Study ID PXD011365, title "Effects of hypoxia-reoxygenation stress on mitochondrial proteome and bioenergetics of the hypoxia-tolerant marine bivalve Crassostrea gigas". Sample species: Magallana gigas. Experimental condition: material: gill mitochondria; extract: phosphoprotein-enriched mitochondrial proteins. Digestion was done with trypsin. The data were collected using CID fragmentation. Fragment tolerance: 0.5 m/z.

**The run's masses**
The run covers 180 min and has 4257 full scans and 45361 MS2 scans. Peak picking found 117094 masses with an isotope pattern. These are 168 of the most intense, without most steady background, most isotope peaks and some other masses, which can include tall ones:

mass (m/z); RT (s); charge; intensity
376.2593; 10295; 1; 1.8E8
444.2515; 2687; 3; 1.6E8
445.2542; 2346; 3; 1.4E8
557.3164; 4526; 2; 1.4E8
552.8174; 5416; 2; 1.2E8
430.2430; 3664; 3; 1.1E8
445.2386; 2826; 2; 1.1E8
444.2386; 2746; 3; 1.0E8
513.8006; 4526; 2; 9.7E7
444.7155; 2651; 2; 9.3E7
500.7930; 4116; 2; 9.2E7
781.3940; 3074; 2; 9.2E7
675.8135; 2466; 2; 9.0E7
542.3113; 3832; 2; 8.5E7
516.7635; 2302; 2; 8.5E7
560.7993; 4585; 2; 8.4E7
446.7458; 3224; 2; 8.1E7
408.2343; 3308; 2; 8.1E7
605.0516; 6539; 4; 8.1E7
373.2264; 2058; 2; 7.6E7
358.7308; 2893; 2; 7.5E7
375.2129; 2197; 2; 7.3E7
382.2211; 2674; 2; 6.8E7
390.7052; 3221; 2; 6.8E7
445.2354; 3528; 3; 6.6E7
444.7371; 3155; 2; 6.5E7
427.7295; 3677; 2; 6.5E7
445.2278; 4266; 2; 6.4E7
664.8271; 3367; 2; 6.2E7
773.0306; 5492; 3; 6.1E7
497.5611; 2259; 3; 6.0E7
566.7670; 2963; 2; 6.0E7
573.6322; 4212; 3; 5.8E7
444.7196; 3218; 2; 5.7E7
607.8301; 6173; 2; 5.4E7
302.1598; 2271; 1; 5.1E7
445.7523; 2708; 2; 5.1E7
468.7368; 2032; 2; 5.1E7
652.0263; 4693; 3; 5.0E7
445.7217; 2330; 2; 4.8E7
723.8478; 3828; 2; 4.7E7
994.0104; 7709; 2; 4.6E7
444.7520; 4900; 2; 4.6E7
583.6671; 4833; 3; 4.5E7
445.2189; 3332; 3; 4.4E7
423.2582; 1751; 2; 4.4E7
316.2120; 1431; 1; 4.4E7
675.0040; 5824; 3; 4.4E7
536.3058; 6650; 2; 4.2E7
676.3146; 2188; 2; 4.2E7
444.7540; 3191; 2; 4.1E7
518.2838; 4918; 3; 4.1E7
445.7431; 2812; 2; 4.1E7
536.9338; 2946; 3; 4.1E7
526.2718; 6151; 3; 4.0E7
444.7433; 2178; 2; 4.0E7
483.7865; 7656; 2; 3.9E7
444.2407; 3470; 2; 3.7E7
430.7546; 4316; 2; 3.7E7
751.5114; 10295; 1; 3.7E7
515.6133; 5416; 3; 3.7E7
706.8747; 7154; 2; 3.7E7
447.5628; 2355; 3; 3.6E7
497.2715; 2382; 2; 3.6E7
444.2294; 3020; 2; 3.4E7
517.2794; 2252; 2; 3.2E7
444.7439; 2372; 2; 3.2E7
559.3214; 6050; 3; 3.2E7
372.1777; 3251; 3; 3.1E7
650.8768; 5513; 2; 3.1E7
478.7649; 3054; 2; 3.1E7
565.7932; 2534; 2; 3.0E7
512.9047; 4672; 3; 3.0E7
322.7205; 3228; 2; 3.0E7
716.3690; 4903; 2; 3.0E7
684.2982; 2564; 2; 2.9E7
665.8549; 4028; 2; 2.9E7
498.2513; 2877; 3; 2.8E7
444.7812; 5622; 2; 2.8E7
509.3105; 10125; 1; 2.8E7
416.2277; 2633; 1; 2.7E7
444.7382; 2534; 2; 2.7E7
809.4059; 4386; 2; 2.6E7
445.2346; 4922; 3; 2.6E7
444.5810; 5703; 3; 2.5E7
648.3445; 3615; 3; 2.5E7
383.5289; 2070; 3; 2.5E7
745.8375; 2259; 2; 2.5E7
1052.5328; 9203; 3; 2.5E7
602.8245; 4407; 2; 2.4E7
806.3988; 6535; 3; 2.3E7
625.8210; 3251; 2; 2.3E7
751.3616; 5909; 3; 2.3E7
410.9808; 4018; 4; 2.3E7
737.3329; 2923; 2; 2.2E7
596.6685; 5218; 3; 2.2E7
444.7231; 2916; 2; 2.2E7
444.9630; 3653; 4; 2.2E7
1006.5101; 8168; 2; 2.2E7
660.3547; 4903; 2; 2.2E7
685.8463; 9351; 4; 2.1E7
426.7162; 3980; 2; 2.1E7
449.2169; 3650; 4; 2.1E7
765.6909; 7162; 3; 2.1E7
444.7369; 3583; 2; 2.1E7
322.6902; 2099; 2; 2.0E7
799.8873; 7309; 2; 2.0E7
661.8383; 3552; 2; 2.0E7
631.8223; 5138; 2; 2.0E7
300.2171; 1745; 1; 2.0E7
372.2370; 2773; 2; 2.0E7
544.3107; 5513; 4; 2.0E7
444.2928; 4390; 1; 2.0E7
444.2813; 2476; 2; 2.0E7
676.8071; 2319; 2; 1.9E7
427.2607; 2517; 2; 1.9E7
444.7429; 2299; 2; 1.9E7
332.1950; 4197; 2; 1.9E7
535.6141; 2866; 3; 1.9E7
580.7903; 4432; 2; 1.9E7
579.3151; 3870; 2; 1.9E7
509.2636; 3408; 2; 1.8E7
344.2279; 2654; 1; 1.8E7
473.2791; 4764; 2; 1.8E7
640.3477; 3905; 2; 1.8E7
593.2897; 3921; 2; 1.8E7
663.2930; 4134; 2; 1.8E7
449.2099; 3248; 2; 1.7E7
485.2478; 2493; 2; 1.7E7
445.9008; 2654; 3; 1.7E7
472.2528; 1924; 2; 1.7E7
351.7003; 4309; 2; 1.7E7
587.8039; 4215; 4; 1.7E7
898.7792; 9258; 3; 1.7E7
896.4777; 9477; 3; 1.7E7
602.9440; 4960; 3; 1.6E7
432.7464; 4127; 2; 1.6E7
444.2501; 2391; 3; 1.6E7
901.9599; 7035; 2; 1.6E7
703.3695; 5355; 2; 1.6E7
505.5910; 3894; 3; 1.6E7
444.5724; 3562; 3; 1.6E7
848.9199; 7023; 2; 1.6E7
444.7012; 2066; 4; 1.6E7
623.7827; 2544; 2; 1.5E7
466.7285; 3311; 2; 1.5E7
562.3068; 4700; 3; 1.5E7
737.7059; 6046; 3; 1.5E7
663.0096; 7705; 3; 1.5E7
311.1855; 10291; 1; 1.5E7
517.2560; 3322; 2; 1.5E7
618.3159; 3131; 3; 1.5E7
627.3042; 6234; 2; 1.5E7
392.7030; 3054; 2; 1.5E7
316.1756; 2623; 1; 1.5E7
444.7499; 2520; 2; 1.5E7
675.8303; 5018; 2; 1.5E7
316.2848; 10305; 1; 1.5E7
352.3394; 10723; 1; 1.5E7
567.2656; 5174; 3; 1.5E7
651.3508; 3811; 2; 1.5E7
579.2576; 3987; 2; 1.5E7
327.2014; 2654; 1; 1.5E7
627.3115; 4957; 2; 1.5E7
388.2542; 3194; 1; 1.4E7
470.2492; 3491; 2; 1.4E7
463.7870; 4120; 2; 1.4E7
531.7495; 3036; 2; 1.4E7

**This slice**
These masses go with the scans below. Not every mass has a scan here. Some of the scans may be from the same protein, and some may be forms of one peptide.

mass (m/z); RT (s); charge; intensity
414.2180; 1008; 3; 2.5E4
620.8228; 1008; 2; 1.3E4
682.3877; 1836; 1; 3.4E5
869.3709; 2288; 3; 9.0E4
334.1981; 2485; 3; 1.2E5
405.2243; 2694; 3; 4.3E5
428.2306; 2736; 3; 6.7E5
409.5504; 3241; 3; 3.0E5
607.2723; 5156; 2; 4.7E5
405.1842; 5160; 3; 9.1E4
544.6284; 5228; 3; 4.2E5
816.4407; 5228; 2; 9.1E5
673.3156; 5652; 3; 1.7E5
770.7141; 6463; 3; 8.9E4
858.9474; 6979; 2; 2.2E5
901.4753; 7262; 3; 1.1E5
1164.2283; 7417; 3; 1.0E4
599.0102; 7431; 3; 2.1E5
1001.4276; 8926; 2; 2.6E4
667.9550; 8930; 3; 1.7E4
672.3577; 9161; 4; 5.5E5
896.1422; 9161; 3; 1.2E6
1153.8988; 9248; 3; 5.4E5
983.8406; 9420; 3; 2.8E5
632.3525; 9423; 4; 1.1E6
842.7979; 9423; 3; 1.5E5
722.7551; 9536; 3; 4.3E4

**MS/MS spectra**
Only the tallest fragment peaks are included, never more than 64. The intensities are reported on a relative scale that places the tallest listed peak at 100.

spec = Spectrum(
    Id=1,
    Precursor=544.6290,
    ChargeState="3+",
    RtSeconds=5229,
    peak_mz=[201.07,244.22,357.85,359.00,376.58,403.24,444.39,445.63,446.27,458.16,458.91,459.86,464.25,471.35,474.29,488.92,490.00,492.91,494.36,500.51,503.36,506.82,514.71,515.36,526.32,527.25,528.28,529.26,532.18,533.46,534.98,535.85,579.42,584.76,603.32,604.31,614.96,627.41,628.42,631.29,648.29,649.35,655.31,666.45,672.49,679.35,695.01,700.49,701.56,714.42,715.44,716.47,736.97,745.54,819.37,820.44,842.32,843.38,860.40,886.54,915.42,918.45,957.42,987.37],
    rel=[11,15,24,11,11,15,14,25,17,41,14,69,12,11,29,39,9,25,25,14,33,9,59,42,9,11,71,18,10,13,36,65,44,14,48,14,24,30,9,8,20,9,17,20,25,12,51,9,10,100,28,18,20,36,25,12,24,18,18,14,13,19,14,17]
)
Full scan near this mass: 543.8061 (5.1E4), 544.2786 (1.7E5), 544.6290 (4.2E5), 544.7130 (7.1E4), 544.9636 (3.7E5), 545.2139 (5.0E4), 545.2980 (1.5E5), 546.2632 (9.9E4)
Ions assigned: 244.22 -> y2, 357.85 -> y7 2+, 459.86 -> b10 2+, 464.25 -> b5 or y9 2+, 471.35 -> y4, 492.91 -> y10 2+, 494.36 -> b11-H2O 2+, 503.36 -> b11 2+, 528.28 -> y5, 529.26 -> y5 isotope, 584.76 -> y12 2+, 627.41 -> y6, 628.42 -> y6 isotope, 648.29 -> b7, 649.35 -> b7 isotope, 666.45 -> y13 2+, 695.01 -> b15 2+, 714.42 -> y7, 715.44 -> y7 isotope, 745.54 -> y15 2+, 819.37 -> b9, 820.44 -> b9 isotope, 918.45 -> b10
Assignment: AAASYALGNVSVGNLPK (99%)
From: TOG domain-containing protein (A0A8W8NUX0, Magallana gigas)

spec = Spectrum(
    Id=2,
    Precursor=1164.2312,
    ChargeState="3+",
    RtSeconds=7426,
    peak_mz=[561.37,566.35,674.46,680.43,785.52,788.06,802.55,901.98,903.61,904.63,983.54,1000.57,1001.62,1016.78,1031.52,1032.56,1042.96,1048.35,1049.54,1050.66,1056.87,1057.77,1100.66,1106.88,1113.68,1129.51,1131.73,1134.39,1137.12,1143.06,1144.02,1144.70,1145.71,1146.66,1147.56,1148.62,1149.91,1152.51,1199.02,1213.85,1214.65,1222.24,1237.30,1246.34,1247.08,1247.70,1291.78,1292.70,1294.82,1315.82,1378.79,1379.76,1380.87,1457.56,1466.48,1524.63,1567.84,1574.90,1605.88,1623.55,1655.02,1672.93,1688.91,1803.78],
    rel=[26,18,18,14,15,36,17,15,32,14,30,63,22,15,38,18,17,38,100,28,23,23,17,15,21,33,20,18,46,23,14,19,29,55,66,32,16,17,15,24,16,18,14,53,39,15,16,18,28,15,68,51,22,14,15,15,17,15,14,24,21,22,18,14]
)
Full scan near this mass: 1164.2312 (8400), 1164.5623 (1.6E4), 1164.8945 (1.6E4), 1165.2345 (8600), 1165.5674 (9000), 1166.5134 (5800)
Ions assigned: 561.37 -> y5, 566.35 -> b5-H2O, 674.46 -> y6, 680.43 -> b6-NH3, 785.52 -> y7-NH3, 788.06 -> y14 2+, 802.55 -> y7, 901.98 -> b16 2+, 903.61 -> y8, 904.63 -> y8 isotope, 983.54 -> b9-NH3, 1000.57 -> b9, 1001.62 -> b9 isotope, 1100.66 -> b21 2+, 1144.70 -> y10, 1237.30 -> y23-H2O 2+, 1246.34 -> y23 2+, 1291.78 -> y11, 1294.82 -> b24 2+ or y24-H2O 2+, 1378.79 -> y12, 1379.76 -> y12 isotope, 1574.90 -> y14, 1623.55 -> b30 2+, 1672.93 -> b31 2+ or y31-H2O 2+, 1688.91 -> y16
Assignment: QTRPTITSDPDAM[+15.9949]EQDGGPVSM[+15.9949]LQTQISDIVK (90%)
From: TOG domain-containing protein (A0A8W8NUX0, Magallana gigas)

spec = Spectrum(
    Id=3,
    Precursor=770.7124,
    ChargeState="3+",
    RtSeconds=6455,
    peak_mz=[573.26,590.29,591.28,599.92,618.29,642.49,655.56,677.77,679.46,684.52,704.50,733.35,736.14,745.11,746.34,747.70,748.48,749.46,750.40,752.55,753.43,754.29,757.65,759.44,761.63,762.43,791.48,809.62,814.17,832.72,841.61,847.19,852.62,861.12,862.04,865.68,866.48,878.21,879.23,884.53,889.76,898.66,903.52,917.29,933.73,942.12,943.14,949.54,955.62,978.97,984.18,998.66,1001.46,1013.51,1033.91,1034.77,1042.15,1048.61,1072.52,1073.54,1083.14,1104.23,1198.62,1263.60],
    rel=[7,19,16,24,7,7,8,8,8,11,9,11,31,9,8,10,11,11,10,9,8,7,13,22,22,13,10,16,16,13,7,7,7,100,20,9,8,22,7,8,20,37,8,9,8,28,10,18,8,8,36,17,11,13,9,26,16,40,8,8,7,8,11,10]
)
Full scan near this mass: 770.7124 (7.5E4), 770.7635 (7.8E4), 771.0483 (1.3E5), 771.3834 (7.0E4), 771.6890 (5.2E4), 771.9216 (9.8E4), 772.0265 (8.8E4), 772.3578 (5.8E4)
Ions assigned: 573.26 -> b5-NH3, 590.29 -> b5, 704.50 -> y11 2+, 861.12 -> y14 2+, 903.52 -> b8
Assignment: YGQQLPESPEPLQIEQYYK (90%)
From: BAI1-associated protein 3 (CGI_10020917, K1PNI3, Magallana gigas)

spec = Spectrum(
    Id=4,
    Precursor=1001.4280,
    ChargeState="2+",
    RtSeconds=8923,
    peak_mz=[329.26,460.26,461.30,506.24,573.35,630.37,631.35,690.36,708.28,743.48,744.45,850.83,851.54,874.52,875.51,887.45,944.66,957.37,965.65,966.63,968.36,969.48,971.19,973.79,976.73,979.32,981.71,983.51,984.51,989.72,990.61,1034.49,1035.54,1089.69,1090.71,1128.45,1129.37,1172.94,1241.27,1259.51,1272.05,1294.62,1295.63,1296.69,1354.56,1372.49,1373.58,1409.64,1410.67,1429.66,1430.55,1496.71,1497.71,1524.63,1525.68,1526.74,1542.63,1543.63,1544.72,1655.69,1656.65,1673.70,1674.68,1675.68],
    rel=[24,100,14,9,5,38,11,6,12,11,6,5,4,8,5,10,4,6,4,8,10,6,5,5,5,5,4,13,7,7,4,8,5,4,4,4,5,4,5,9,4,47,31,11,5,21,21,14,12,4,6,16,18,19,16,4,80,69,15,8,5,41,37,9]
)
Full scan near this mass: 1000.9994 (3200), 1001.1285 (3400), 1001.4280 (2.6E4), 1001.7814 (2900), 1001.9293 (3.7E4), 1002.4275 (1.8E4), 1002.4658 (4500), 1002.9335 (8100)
Ions assigned: 329.26 -> y3, 460.26 -> y4, 461.30 -> y4 isotope, 506.24 -> b5, 573.35 -> y5, 630.37 -> y6, 631.35 -> y6 isotope, 690.36 -> b7-H2O, 708.28 -> b7, 743.48 -> y7, 744.45 -> y7 isotope, 850.83 -> y15 2+, 874.52 -> y8, 875.51 -> y8 isotope, 968.36 -> b9, 969.48 -> b9 isotope, 1034.49 -> y9, 1035.54 -> y9 isotope, 1128.45 -> b10, 1259.51 -> b11, 1294.62 -> y11, 1295.63 -> y11 isotope, 1354.56 -> b12-H2O, 1372.49 -> b12, 1373.58 -> b12 isotope, 1409.64 -> y12, 1410.67 -> y12 isotope, 1429.66 -> b13, 1496.71 -> y13, 1497.71 -> y13 isotope, 1524.63 -> b14-H2O, 1525.68 -> b14-H2O isotope, 1542.63 -> b14, 1543.63 -> b14 isotope, 1655.69 -> b15-H2O, 1656.65 -> b15-H2O isotope, 1673.70 -> b15, 1674.68 -> b15 isotope
Assignment: DADGFSDPYC[+57.0215]MLGIMPGR (99%)
From: BAI1-associated protein 3 (CGI_10020917, K1PNI3, Magallana gigas)

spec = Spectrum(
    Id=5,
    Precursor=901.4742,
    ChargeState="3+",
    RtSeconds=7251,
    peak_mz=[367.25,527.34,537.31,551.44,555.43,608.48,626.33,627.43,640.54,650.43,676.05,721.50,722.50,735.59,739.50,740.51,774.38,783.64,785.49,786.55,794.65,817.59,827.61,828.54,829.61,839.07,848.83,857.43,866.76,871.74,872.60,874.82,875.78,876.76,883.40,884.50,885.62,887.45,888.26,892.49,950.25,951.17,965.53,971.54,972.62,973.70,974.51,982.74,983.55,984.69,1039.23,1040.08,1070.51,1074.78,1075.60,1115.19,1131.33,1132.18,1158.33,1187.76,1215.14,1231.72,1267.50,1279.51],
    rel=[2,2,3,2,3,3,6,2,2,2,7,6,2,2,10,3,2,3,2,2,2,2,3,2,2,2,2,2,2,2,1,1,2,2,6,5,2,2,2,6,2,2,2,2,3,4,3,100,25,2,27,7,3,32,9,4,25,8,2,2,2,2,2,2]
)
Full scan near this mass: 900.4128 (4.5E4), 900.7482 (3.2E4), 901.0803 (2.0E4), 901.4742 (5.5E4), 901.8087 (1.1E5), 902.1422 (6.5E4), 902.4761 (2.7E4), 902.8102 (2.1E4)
Ions assigned: 537.31 -> b6-H2O, 555.43 -> b6, 608.48 -> b7-H2O, 626.33 -> b7, 676.05 -> y11 2+, 721.50 -> b8-H2O, 722.50 -> b8-H2O isotope, 739.50 -> b8, 740.51 -> b8 isotope, 783.64 -> y13 2+, 876.76 -> y15 2+, 982.74 -> y17 2+, 1039.23 -> y18 2+, 1074.78 -> y19 2+, 1131.33 -> y20 2+, 1187.76 -> y21 2+
Assignment: AVASLLAIPDADKSPQM[+15.9949]NEFLSQIK (90%)
From: TOG domain-containing protein (A0A8W8NUX0, Magallana gigas)

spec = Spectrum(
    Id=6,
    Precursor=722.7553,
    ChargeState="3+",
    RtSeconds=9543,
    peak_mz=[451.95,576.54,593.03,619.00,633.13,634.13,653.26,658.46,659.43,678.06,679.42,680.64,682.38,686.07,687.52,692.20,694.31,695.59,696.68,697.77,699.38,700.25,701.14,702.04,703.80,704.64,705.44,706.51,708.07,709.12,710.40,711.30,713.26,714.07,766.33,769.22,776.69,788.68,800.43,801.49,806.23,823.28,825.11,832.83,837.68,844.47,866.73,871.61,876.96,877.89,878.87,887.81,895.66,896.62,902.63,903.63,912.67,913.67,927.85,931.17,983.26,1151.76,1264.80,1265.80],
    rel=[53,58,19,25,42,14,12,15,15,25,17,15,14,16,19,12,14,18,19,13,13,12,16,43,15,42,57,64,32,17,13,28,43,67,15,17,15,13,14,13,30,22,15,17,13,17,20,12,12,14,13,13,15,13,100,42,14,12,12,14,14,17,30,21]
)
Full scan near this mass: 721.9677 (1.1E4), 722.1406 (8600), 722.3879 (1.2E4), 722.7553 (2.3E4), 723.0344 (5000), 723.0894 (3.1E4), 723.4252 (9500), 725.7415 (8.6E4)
Ions assigned: 451.95 -> y8 2+, 576.54 -> b10 2+, 633.13 -> b11 2+, 687.52 -> y12 2+, 706.51 -> y6, 800.43 -> y14 2+, 823.28 -> b15 2+, 866.73 -> b16 2+, 902.63 -> y8, 903.63 -> y8 isotope, 1151.76 -> b10, 1264.80 -> b11, 1265.80 -> b11 isotope
Assignment: IDLKPILD[+57.0215]EGIPVLASFLR (35%); IDLKPILDE[+57.0215]GIPVLASFLR (30%); something else (35%)
From: TOG domain-containing protein (A0A8W8NUX0, Magallana gigas), if the peptide is right

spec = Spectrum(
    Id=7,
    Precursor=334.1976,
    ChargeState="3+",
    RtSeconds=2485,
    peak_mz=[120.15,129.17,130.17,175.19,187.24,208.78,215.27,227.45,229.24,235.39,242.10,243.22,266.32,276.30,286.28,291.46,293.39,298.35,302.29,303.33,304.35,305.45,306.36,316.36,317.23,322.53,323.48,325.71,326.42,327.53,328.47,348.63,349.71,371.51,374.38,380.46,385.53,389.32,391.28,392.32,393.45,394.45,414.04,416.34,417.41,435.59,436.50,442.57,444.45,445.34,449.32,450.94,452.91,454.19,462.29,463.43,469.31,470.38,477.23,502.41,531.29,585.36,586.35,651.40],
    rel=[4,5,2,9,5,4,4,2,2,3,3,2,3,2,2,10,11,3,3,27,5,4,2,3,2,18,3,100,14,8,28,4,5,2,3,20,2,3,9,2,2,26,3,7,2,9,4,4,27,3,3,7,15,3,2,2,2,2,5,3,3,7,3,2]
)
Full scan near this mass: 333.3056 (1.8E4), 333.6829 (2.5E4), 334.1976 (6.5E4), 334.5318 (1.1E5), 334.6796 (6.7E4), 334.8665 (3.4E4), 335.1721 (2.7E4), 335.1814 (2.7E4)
Ions assigned: 175.19 -> y1, 293.39 -> b5 2+, 303.33 -> y2, 328.47 -> prec-H2O 3+, 380.46 -> y6 2+, 416.34 -> y3, 417.41 -> y3 isotope, 444.45 -> y7 2+, 470.38 -> b4, 531.29 -> y4, 585.36 -> b5, 586.35 -> b5 isotope
Assignment: LKVEDLQR (99%)
From: a variant or close relative of WH1 domain-containing protein (A0A8W8HX40, Magallana gigas)

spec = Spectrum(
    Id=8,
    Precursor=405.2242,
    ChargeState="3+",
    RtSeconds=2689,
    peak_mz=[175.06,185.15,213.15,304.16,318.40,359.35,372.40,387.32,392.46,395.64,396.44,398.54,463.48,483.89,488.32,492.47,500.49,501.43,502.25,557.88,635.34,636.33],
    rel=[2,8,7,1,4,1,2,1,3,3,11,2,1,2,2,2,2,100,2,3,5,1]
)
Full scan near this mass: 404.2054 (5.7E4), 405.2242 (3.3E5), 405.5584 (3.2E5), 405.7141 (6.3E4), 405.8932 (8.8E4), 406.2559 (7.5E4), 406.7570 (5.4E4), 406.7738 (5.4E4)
Ions assigned: 185.15 -> a2, 213.15 -> b2, 501.43 -> y8 2+, 557.88 -> y9 2+
Assignment: VLPHLYNETK (90%)
From: TOG domain-containing protein (A0A8W8NUX0, Magallana gigas)

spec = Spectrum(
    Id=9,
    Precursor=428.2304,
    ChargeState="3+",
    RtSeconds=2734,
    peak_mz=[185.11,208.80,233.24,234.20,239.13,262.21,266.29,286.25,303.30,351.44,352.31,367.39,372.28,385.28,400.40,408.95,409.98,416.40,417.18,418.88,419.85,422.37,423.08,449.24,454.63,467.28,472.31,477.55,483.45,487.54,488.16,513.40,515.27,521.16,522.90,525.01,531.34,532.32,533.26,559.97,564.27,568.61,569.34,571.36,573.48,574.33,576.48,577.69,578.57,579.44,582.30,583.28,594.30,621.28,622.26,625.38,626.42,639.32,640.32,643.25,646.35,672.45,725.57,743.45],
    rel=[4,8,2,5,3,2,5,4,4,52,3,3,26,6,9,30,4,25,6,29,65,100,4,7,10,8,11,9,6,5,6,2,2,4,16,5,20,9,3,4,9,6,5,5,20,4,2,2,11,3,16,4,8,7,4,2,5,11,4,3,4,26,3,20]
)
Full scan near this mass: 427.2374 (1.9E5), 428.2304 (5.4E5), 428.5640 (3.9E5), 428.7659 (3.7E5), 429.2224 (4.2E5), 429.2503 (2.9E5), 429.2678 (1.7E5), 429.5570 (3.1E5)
Ions assigned: 239.13 -> b2, 286.25 -> y2-NH3, 303.30 -> y2, 351.44 -> y6 2+, 408.95 -> y7 2+, 416.40 -> y3, 422.37 -> prec-H2O 3+, 449.24 -> b4-H2O, 467.28 -> b4, 513.40 -> y4-H2O, 522.90 -> y9 2+, 531.34 -> y4, 532.32 -> y4 isotope, 564.27 -> b5-H2O or y10-H2O 2+, 573.48 -> y10 2+, 582.30 -> b5, 583.28 -> b5 isotope, 639.32 -> b6, 640.32 -> b6 isotope
Assignment: HTLDDGLDIRK (99%)
From: TOG domain-containing protein (A0A8W8NUX0, Magallana gigas)

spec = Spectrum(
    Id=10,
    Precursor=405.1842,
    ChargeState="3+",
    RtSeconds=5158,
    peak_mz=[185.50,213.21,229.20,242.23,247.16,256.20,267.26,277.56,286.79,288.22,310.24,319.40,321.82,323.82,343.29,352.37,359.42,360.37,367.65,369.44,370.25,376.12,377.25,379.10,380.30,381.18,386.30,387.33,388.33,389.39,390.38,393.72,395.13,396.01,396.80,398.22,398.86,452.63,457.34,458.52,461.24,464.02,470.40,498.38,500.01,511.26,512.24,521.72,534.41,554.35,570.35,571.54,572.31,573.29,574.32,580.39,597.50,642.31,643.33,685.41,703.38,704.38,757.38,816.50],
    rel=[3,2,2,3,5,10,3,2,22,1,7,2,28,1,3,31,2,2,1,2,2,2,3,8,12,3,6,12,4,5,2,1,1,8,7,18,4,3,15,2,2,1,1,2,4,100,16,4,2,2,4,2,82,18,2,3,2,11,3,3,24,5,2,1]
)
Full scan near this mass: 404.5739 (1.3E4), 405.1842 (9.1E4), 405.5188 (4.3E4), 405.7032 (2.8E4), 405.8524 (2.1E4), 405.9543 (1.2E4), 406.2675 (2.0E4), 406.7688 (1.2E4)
Ions assigned: 256.20 -> b4 2+, 267.26 -> b2, 286.79 -> y4 2+, 310.24 -> y2, 321.82 -> b5 2+, 352.37 -> y5 2+, 379.10 -> b6 2+, 398.22 -> b3, 457.34 -> y3, 458.52 -> y3 isotope, 511.26 -> b4, 512.24 -> b4 isotope, 534.41 -> b8 2+, 572.31 -> y4, 573.29 -> y4 isotope, 642.31 -> b5, 643.33 -> b5 isotope, 685.41 -> y5-H2O, 703.38 -> y5, 704.38 -> y5 isotope, 757.38 -> b6, 816.50 -> y6
Assignment: HEMLMDFYK (99%)
From: TOG domain-containing protein (A0A8W8NUX0, Magallana gigas)

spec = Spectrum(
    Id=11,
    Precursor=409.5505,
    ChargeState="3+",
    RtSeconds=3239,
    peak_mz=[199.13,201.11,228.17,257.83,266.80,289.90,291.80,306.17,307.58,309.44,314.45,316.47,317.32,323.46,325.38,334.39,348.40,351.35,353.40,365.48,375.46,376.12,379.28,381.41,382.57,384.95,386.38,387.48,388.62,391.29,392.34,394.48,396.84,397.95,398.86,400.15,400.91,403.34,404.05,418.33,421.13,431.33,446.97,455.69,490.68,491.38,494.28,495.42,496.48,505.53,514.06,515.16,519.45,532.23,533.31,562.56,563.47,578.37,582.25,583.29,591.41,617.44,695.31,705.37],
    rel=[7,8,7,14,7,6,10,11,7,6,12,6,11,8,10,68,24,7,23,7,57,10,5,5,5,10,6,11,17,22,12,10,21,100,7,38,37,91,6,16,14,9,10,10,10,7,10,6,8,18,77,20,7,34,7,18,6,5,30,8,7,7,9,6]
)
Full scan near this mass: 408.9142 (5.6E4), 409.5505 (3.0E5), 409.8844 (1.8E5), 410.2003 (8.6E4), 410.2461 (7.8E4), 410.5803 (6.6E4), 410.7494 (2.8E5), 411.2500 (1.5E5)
Ions assigned: 201.11 -> a2 or y2-NH3, 266.80 -> y5 2+, 291.80 -> b5 2+, 317.32 -> y3, 323.46 -> y6 2+, 348.40 -> b6 2+, 418.33 -> y4, 431.33 -> y8 2+, 455.69 -> b8 2+, 505.53 -> b9 2+, 532.23 -> y5, 533.31 -> y5 isotope, 582.25 -> b5, 583.29 -> b5 isotope, 695.31 -> b6
Assignment: DLHSEINTVAK (99%)
From: BAI1-associated protein 3 (CGI_10020917, K1PNI3, Magallana gigas)

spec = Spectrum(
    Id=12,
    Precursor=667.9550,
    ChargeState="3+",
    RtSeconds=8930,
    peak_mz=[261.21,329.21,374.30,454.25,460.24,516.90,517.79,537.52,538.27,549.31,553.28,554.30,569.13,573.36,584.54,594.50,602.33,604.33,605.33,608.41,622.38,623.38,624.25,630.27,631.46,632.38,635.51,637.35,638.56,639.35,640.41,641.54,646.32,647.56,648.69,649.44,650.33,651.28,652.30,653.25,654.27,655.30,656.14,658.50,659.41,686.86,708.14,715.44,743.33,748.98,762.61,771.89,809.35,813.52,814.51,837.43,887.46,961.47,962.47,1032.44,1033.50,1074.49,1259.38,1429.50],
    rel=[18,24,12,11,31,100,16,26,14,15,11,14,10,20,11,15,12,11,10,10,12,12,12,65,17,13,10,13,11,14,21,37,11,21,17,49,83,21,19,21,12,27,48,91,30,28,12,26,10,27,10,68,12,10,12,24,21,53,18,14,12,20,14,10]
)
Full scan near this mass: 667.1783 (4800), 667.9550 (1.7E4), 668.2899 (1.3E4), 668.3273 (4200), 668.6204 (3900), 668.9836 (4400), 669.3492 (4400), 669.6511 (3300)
The same neutral mass as scan 4, at another charge and at about the same time. Shared peaks include that scan's b7, b11, b13, y3, y4, y5 and y7.
Ions assigned: 329.21 -> y3, 460.24 -> y4, 573.36 -> y5, 630.27 -> y6 or b11 2+, 686.86 -> b12 2+, 708.14 -> b7, 715.44 -> b13 2+, 743.33 -> y7, 748.98 -> y13 2+, 771.89 -> b14 2+, 837.43 -> b15 2+, 1259.38 -> b11, 1429.50 -> b13
Assignment: DADGFSDPYC[+57.0215]MLGIMPGR (90%)
From: BAI1-associated protein 3 (CGI_10020917, K1PNI3, Magallana gigas)

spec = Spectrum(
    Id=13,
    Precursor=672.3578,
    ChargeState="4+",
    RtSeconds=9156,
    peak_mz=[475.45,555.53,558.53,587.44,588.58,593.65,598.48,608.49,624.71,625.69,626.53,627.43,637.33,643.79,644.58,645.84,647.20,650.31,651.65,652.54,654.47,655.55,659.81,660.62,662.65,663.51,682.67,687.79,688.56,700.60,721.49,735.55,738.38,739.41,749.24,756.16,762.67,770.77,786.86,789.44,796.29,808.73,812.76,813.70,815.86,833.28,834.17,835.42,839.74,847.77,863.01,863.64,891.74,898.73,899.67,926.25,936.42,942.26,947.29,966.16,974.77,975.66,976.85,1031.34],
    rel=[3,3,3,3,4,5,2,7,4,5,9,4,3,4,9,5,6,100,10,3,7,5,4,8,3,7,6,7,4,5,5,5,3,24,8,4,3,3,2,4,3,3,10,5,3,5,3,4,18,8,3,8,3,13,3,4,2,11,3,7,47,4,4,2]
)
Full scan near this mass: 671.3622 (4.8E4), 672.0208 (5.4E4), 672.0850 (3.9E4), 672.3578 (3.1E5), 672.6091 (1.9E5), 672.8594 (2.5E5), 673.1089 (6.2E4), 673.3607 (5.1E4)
Against scan 5, the neutral mass is about 16.00 Da lighter. Shared peaks include that scan's b7 and b8. Shifted by that mass, divided by the ion's charge: that scan's y17 2+ to 974.77.
Ions assigned: 626.53 -> b7, 627.43 -> b7 isotope, 650.31 -> y17 3+, 735.55 -> y6, 739.41 -> b8, 839.74 -> y23 3+, 974.77 -> y17 2+
Assignment: AVASLLAIPDADKSPQMNEFLSQIK (99%)
From: TOG domain-containing protein (A0A8W8NUX0, Magallana gigas)

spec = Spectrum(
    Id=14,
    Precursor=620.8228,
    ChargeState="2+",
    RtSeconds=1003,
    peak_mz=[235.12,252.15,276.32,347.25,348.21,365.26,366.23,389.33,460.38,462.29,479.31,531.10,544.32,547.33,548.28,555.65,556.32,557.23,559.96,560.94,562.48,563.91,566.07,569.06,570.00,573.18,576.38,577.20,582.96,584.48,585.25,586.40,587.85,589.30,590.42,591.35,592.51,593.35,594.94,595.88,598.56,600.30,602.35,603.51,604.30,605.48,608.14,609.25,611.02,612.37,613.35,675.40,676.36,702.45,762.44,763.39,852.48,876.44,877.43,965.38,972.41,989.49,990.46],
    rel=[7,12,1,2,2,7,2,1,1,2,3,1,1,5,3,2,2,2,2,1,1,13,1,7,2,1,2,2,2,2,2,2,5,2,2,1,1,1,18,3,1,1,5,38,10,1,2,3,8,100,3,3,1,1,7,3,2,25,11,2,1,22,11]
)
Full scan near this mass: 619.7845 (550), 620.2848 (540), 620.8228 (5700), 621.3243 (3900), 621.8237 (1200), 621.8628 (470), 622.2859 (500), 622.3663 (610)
Ions assigned: 235.12 -> b2-NH3, 252.15 -> b2, 347.25 -> b3-H2O, 365.26 -> b3, 366.23 -> b3 isotope, 479.31 -> b4, 547.33 -> y5, 563.91 -> y10 2+, 675.40 -> y6, 762.44 -> y7, 876.44 -> y8, 877.43 -> y8 isotope, 989.49 -> y9, 990.46 -> y9 isotope
Assignment: NHLNSQSALTR (99%)
From: TOG domain-containing protein (A0A8W8NUX0, Magallana gigas)

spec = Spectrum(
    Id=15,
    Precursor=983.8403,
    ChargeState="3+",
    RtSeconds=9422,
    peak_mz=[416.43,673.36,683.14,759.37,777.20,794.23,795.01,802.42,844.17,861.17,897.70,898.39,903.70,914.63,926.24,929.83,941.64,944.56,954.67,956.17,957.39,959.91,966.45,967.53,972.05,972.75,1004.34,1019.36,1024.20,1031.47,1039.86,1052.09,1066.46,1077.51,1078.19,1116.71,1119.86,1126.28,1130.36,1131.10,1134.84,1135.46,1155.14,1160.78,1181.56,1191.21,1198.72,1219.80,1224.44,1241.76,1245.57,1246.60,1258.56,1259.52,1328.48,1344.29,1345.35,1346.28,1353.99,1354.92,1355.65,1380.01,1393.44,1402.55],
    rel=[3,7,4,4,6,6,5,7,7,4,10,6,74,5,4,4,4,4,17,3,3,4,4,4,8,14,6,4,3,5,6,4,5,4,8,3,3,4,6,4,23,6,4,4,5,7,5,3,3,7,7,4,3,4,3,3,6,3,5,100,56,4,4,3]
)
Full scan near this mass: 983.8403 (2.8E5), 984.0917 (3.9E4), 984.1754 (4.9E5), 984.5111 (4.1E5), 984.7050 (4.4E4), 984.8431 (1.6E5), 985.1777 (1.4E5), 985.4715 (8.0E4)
Ions assigned: 673.36 -> y7, 802.42 -> y8, 897.70 -> y16 2+, 903.70 -> y24 3+, 954.67 -> y17 2+, 972.75 -> b17-H2O 2+, 1077.51 -> y19 2+, 1134.84 -> y20 2+, 1191.21 -> y21 2+, 1245.57 -> y11, 1246.60 -> y11 isotope, 1354.92 -> y24 2+
Assignment: QLPETLNFVNIQHAVEQWEGAELGVK (99%)
From: BAI1-associated protein 3 (CGI_10020917, K1PNI3, Magallana gigas)

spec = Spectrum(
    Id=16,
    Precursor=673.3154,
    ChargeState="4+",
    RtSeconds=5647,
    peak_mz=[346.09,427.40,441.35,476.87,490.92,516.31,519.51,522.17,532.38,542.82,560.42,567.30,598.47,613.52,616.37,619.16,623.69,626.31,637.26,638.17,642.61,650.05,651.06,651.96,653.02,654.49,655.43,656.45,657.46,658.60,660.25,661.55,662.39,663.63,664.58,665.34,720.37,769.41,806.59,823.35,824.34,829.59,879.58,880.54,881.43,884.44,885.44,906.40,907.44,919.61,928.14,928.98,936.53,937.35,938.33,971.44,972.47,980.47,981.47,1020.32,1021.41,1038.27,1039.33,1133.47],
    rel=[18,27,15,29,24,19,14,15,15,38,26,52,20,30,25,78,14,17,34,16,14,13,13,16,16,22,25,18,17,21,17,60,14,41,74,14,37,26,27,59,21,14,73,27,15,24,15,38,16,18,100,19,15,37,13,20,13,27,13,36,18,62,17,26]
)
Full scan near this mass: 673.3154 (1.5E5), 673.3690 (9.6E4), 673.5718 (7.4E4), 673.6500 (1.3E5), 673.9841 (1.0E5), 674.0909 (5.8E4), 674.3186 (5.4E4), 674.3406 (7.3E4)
Ions assigned: no assignments
Assignment: no peptide assigned

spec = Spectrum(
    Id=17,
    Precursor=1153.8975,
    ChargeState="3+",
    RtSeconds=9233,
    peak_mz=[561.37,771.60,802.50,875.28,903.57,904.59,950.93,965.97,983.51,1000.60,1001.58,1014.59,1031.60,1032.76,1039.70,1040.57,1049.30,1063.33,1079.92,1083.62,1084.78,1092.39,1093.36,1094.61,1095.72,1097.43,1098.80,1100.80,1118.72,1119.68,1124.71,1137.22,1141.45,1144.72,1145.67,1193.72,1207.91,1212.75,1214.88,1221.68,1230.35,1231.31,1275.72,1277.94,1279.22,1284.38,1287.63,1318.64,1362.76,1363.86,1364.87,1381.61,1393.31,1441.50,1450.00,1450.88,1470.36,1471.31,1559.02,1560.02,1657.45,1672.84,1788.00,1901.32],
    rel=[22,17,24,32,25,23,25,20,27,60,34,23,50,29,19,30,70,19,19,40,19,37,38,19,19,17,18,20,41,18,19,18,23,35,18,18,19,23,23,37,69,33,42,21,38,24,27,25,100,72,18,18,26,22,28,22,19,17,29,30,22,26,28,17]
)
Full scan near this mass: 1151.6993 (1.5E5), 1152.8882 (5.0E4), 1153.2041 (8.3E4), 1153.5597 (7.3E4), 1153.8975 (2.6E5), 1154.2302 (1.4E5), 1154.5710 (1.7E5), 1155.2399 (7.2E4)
Ions assigned: 561.37 -> y5, 802.50 -> y7, 903.57 -> y8, 950.93 -> b18 2+, 983.51 -> b9-NH3, 1000.60 -> b9, 1001.58 -> b9 isotope, 1031.60 -> y9, 1032.76 -> y9 isotope, 1049.30 -> b20 2+, 1083.62 -> b21-H2O 2+, 1092.39 -> b21 2+, 1144.72 -> y10, 1145.67 -> y10 isotope, 1212.75 -> b11, 1214.88 -> b23 2+, 1230.35 -> y23 2+, 1275.72 -> y11, 1287.63 -> y24 2+, 1362.76 -> y12, 1363.86 -> y12 isotope, 1381.61 -> y26 2+, 1393.31 -> b26 2+, 1450.00 -> b27 2+, 1559.02 -> y14, 1560.02 -> y14 isotope, 1672.84 -> y16, 1788.00 -> y17
Assignment: QTRPTITSDPDAMEQDGGPVSMLQTQISDIVK with an M+1 precursor (85%); something else (15%)
From: TOG domain-containing protein (A0A8W8NUX0, Magallana gigas)

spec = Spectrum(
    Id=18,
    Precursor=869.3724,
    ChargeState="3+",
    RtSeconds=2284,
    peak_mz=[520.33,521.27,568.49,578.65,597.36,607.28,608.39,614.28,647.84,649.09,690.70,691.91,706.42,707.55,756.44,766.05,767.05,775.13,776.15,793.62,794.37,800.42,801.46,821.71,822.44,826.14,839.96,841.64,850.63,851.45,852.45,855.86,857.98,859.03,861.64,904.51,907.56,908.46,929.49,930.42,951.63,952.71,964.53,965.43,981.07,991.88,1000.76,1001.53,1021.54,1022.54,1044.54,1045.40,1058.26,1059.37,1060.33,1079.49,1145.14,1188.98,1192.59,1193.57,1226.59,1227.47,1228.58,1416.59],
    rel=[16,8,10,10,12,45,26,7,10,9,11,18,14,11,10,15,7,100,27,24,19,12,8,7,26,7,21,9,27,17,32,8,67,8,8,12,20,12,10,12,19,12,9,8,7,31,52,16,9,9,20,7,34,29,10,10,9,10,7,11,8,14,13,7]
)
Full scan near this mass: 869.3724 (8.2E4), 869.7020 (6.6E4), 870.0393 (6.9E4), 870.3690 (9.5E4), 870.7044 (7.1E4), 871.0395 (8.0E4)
Ions assigned: 520.33 -> y5, 568.49 -> y14 2+, 578.65 -> b9 2+, 607.28 -> y6, 706.42 -> y7, 775.13 -> y19 2+, 793.62 -> b15 2+ or y8, 800.42 -> b6, 801.46 -> b6 isotope, 821.71 -> b16 2+, 841.64 -> b17-H2O 2+, 850.63 -> b17 2+ or y9, 907.56 -> y10 or b19 2+, 929.49 -> b7, 964.53 -> y11, 991.88 -> b21-H2O 2+ or b21-NH3 2+, 1000.76 -> b21 2+, 1021.54 -> y12, 1058.26 -> b8, 1192.59 -> y15, 1226.59 -> b10
Assignment: YSDRYDEEPASTGGGGGGGSVSSNSGR (99%)
From: ENTH domain-containing protein (A0A8W8IWY0, Magallana gigas)

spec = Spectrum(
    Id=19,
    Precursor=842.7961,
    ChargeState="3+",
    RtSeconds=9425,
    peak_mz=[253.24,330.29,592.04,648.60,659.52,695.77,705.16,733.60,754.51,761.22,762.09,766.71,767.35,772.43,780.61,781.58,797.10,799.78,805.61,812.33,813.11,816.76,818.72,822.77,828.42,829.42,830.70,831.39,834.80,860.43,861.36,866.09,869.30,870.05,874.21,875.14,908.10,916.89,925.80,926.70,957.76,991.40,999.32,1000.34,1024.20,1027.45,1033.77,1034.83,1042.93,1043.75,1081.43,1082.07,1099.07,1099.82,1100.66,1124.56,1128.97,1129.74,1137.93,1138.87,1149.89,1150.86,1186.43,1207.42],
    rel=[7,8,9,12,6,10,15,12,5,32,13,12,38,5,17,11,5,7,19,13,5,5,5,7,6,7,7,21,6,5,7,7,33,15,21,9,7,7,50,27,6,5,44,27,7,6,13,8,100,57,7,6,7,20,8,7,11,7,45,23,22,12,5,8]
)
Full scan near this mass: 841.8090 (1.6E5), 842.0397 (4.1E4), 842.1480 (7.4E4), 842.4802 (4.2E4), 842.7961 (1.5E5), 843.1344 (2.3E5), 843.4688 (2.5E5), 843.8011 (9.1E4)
Ions assigned: 253.24 -> y2, 330.29 -> b3, 592.04 -> y10 2+, 648.60 -> y11 2+, 705.16 -> y12 2+, 761.22 -> y13 2+, 772.43 -> b7-H2O, 780.61 -> y7, 781.58 -> y7 isotope, 812.33 -> y14 2+, 869.30 -> y15 2+, 874.21 -> b15 2+, 925.80 -> y16 2+, 999.32 -> y17 2+, 1027.45 -> y9-H2O, 1033.77 -> y18-H2O 2+, 1042.93 -> y18 2+, 1099.07 -> y19 2+, 1137.93 -> b20 2+, 1149.89 -> y20 2+, 1186.43 -> b21 2+, 1207.42 -> y21 2+
Assignment: IDTLSFLNTILIHHQPAVFLPH (99%)
From: TOG domain-containing protein (A0A8W8NUX0, Magallana gigas)

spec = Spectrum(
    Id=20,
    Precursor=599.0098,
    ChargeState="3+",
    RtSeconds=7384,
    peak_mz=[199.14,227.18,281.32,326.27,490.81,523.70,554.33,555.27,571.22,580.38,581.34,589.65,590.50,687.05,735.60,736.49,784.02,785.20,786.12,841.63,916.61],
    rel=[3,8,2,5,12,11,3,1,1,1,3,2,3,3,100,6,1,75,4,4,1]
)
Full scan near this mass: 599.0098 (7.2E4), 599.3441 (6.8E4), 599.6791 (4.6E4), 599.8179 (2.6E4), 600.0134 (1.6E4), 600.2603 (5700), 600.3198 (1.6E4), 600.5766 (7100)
Ions assigned: 199.14 -> a2, 227.18 -> b2, 326.27 -> b3, 490.81 -> y13 3+, 554.33 -> y4, 555.27 -> y4 isotope, 687.05 -> y12 2+, 735.60 -> y13 2+, 785.20 -> y14 2+, 841.63 -> y15 2+
Assignment: ILVPPIVHAVSDPFYK (90%)
From: TOG domain-containing protein (A0A8W8NUX0, Magallana gigas)

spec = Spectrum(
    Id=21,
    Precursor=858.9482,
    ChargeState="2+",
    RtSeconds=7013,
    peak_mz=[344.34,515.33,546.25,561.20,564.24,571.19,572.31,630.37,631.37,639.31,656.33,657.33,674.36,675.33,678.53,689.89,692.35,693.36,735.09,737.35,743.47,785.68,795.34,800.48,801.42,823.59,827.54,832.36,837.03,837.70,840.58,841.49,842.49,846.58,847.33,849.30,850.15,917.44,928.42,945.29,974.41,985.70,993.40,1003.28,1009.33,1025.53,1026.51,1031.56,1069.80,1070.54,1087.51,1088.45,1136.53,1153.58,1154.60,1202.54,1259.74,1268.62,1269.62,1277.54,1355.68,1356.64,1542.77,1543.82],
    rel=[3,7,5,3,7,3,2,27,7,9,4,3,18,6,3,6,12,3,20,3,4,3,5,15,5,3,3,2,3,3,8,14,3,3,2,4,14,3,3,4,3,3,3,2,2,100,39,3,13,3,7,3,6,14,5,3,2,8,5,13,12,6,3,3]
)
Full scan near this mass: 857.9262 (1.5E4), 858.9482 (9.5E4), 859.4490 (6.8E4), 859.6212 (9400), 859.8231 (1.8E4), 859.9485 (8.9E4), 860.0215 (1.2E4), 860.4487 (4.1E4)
Ions assigned: 515.33 -> y4, 546.25 -> b5-H2O, 564.24 -> b5, 630.37 -> y5, 631.37 -> y5 isotope, 674.36 -> b6-H2O, 692.35 -> b6, 693.36 -> b6 isotope, 735.09 -> y13 2+, 743.47 -> y6, 800.48 -> y7, 801.42 -> y7 isotope, 850.15 -> prec-H2O 2+, 917.44 -> b8, 928.42 -> y8, 974.41 -> b9, 1025.53 -> y9, 1026.51 -> y9 isotope, 1070.54 -> b10-NH3, 1087.51 -> b10, 1088.45 -> b10 isotope, 1136.53 -> y10-NH3, 1153.58 -> y10, 1154.60 -> y10 isotope, 1202.54 -> b11, 1268.62 -> y11, 1269.62 -> y11 isotope, 1355.68 -> y12, 1356.64 -> y12 isotope, 1542.77 -> b14, 1543.82 -> b14 isotope
Assignment: FTISDQPQGIDNLLR (99%)
From: TOG domain-containing protein (A0A8W8NUX0, Magallana gigas)

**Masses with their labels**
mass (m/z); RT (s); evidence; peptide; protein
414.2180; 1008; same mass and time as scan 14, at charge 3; NHLNSQSALTR; TOG domain-containing protein (A0A8W8NUX0)
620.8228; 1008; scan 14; NHLNSQSALTR; TOG domain-containing protein (A0A8W8NUX0)
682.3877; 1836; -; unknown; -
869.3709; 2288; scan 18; YSDRYDEEPASTGGGGGGGSVSSNSGR; ENTH domain-containing protein (A0A8W8IWY0)
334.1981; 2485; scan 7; LKVEDLQR; a variant or close relative of WH1 domain-containing protein (A0A8W8HX40)
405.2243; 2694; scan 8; VLPHLYNETK; TOG domain-containing protein (A0A8W8NUX0)
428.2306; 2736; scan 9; HTLDDGLDIRK; TOG domain-containing protein (A0A8W8NUX0)
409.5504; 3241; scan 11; DLHSEINTVAK; BAI1-associated protein 3 (K1PNI3)
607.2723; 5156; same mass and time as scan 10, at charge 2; HEMLMDFYK; TOG domain-containing protein (A0A8W8NUX0)
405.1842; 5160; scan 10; HEMLMDFYK; TOG domain-containing protein (A0A8W8NUX0)
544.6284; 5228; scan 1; AAASYALGNVSVGNLPK; TOG domain-containing protein (A0A8W8NUX0)
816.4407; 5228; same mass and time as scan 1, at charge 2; AAASYALGNVSVGNLPK; TOG domain-containing protein (A0A8W8NUX0)
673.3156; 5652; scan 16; unknown; -
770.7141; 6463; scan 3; YGQQLPESPEPLQIEQYYK; BAI1-associated protein 3 (K1PNI3)
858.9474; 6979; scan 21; FTISDQPQGIDNLLR; TOG domain-containing protein (A0A8W8NUX0)
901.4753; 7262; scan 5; AVASLLAIPDADKSPQM[+15.9949]NEFLSQIK; TOG domain-containing protein (A0A8W8NUX0)
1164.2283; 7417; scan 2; QTRPTITSDPDAM[+15.9949]EQDGGPVSM[+15.9949]LQTQISDIVK; TOG domain-containing protein (A0A8W8NUX0)
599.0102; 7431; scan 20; ILVPPIVHAVSDPFYK; TOG domain-containing protein (A0A8W8NUX0)
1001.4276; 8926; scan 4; DADGFSDPYC[+57.0215]MLGIMPGR; BAI1-associated protein 3 (K1PNI3)
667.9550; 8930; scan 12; DADGFSDPYC[+57.0215]MLGIMPGR; BAI1-associated protein 3 (K1PNI3)
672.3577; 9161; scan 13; AVASLLAIPDADKSPQMNEFLSQIK; TOG domain-containing protein (A0A8W8NUX0)
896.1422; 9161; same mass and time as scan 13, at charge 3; AVASLLAIPDADKSPQMNEFLSQIK; TOG domain-containing protein (A0A8W8NUX0)
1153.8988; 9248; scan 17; QTRPTITSDPDAMEQDGGPVSMLQTQISDIVK with an M+1 precursor; TOG domain-containing protein (A0A8W8NUX0)
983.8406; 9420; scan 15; QLPETLNFVNIQHAVEQWEGAELGVK; BAI1-associated protein 3 (K1PNI3)
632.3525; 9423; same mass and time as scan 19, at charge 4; IDTLSFLNTILIHHQPAVFLPH; TOG domain-containing protein (A0A8W8NUX0)
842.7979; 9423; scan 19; IDTLSFLNTILIHHQPAVFLPH; TOG domain-containing protein (A0A8W8NUX0)
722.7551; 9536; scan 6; IDLKPILD[+57.0215]EGIPVLASFLR (only a guess); TOG domain-containing protein (A0A8W8NUX0), if the peptide is right

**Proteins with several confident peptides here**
- Scans 1, 2, 5, 8, 9, 10, 13, 14, 17, 19, 20 and 21: 10 peptides of TOG domain-containing protein (A0A8W8NUX0, Magallana gigas). These scans cover residues 360-368, 399-430, 488-509, 512-527, 872-888, 975-985, 994-1008, 1051-1060, 1076-1086 and 1182-1206 of its 1235 residues. Scan 6 may belong here too.
- Scans 3, 4, 11, 12 and 15: 4 peptides of BAI1-associated protein 3 (CGI_10020917, K1PNI3, Magallana gigas). These scans cover residues 144-161, 508-518, 634-652 and 781-806 of its 1504 residues.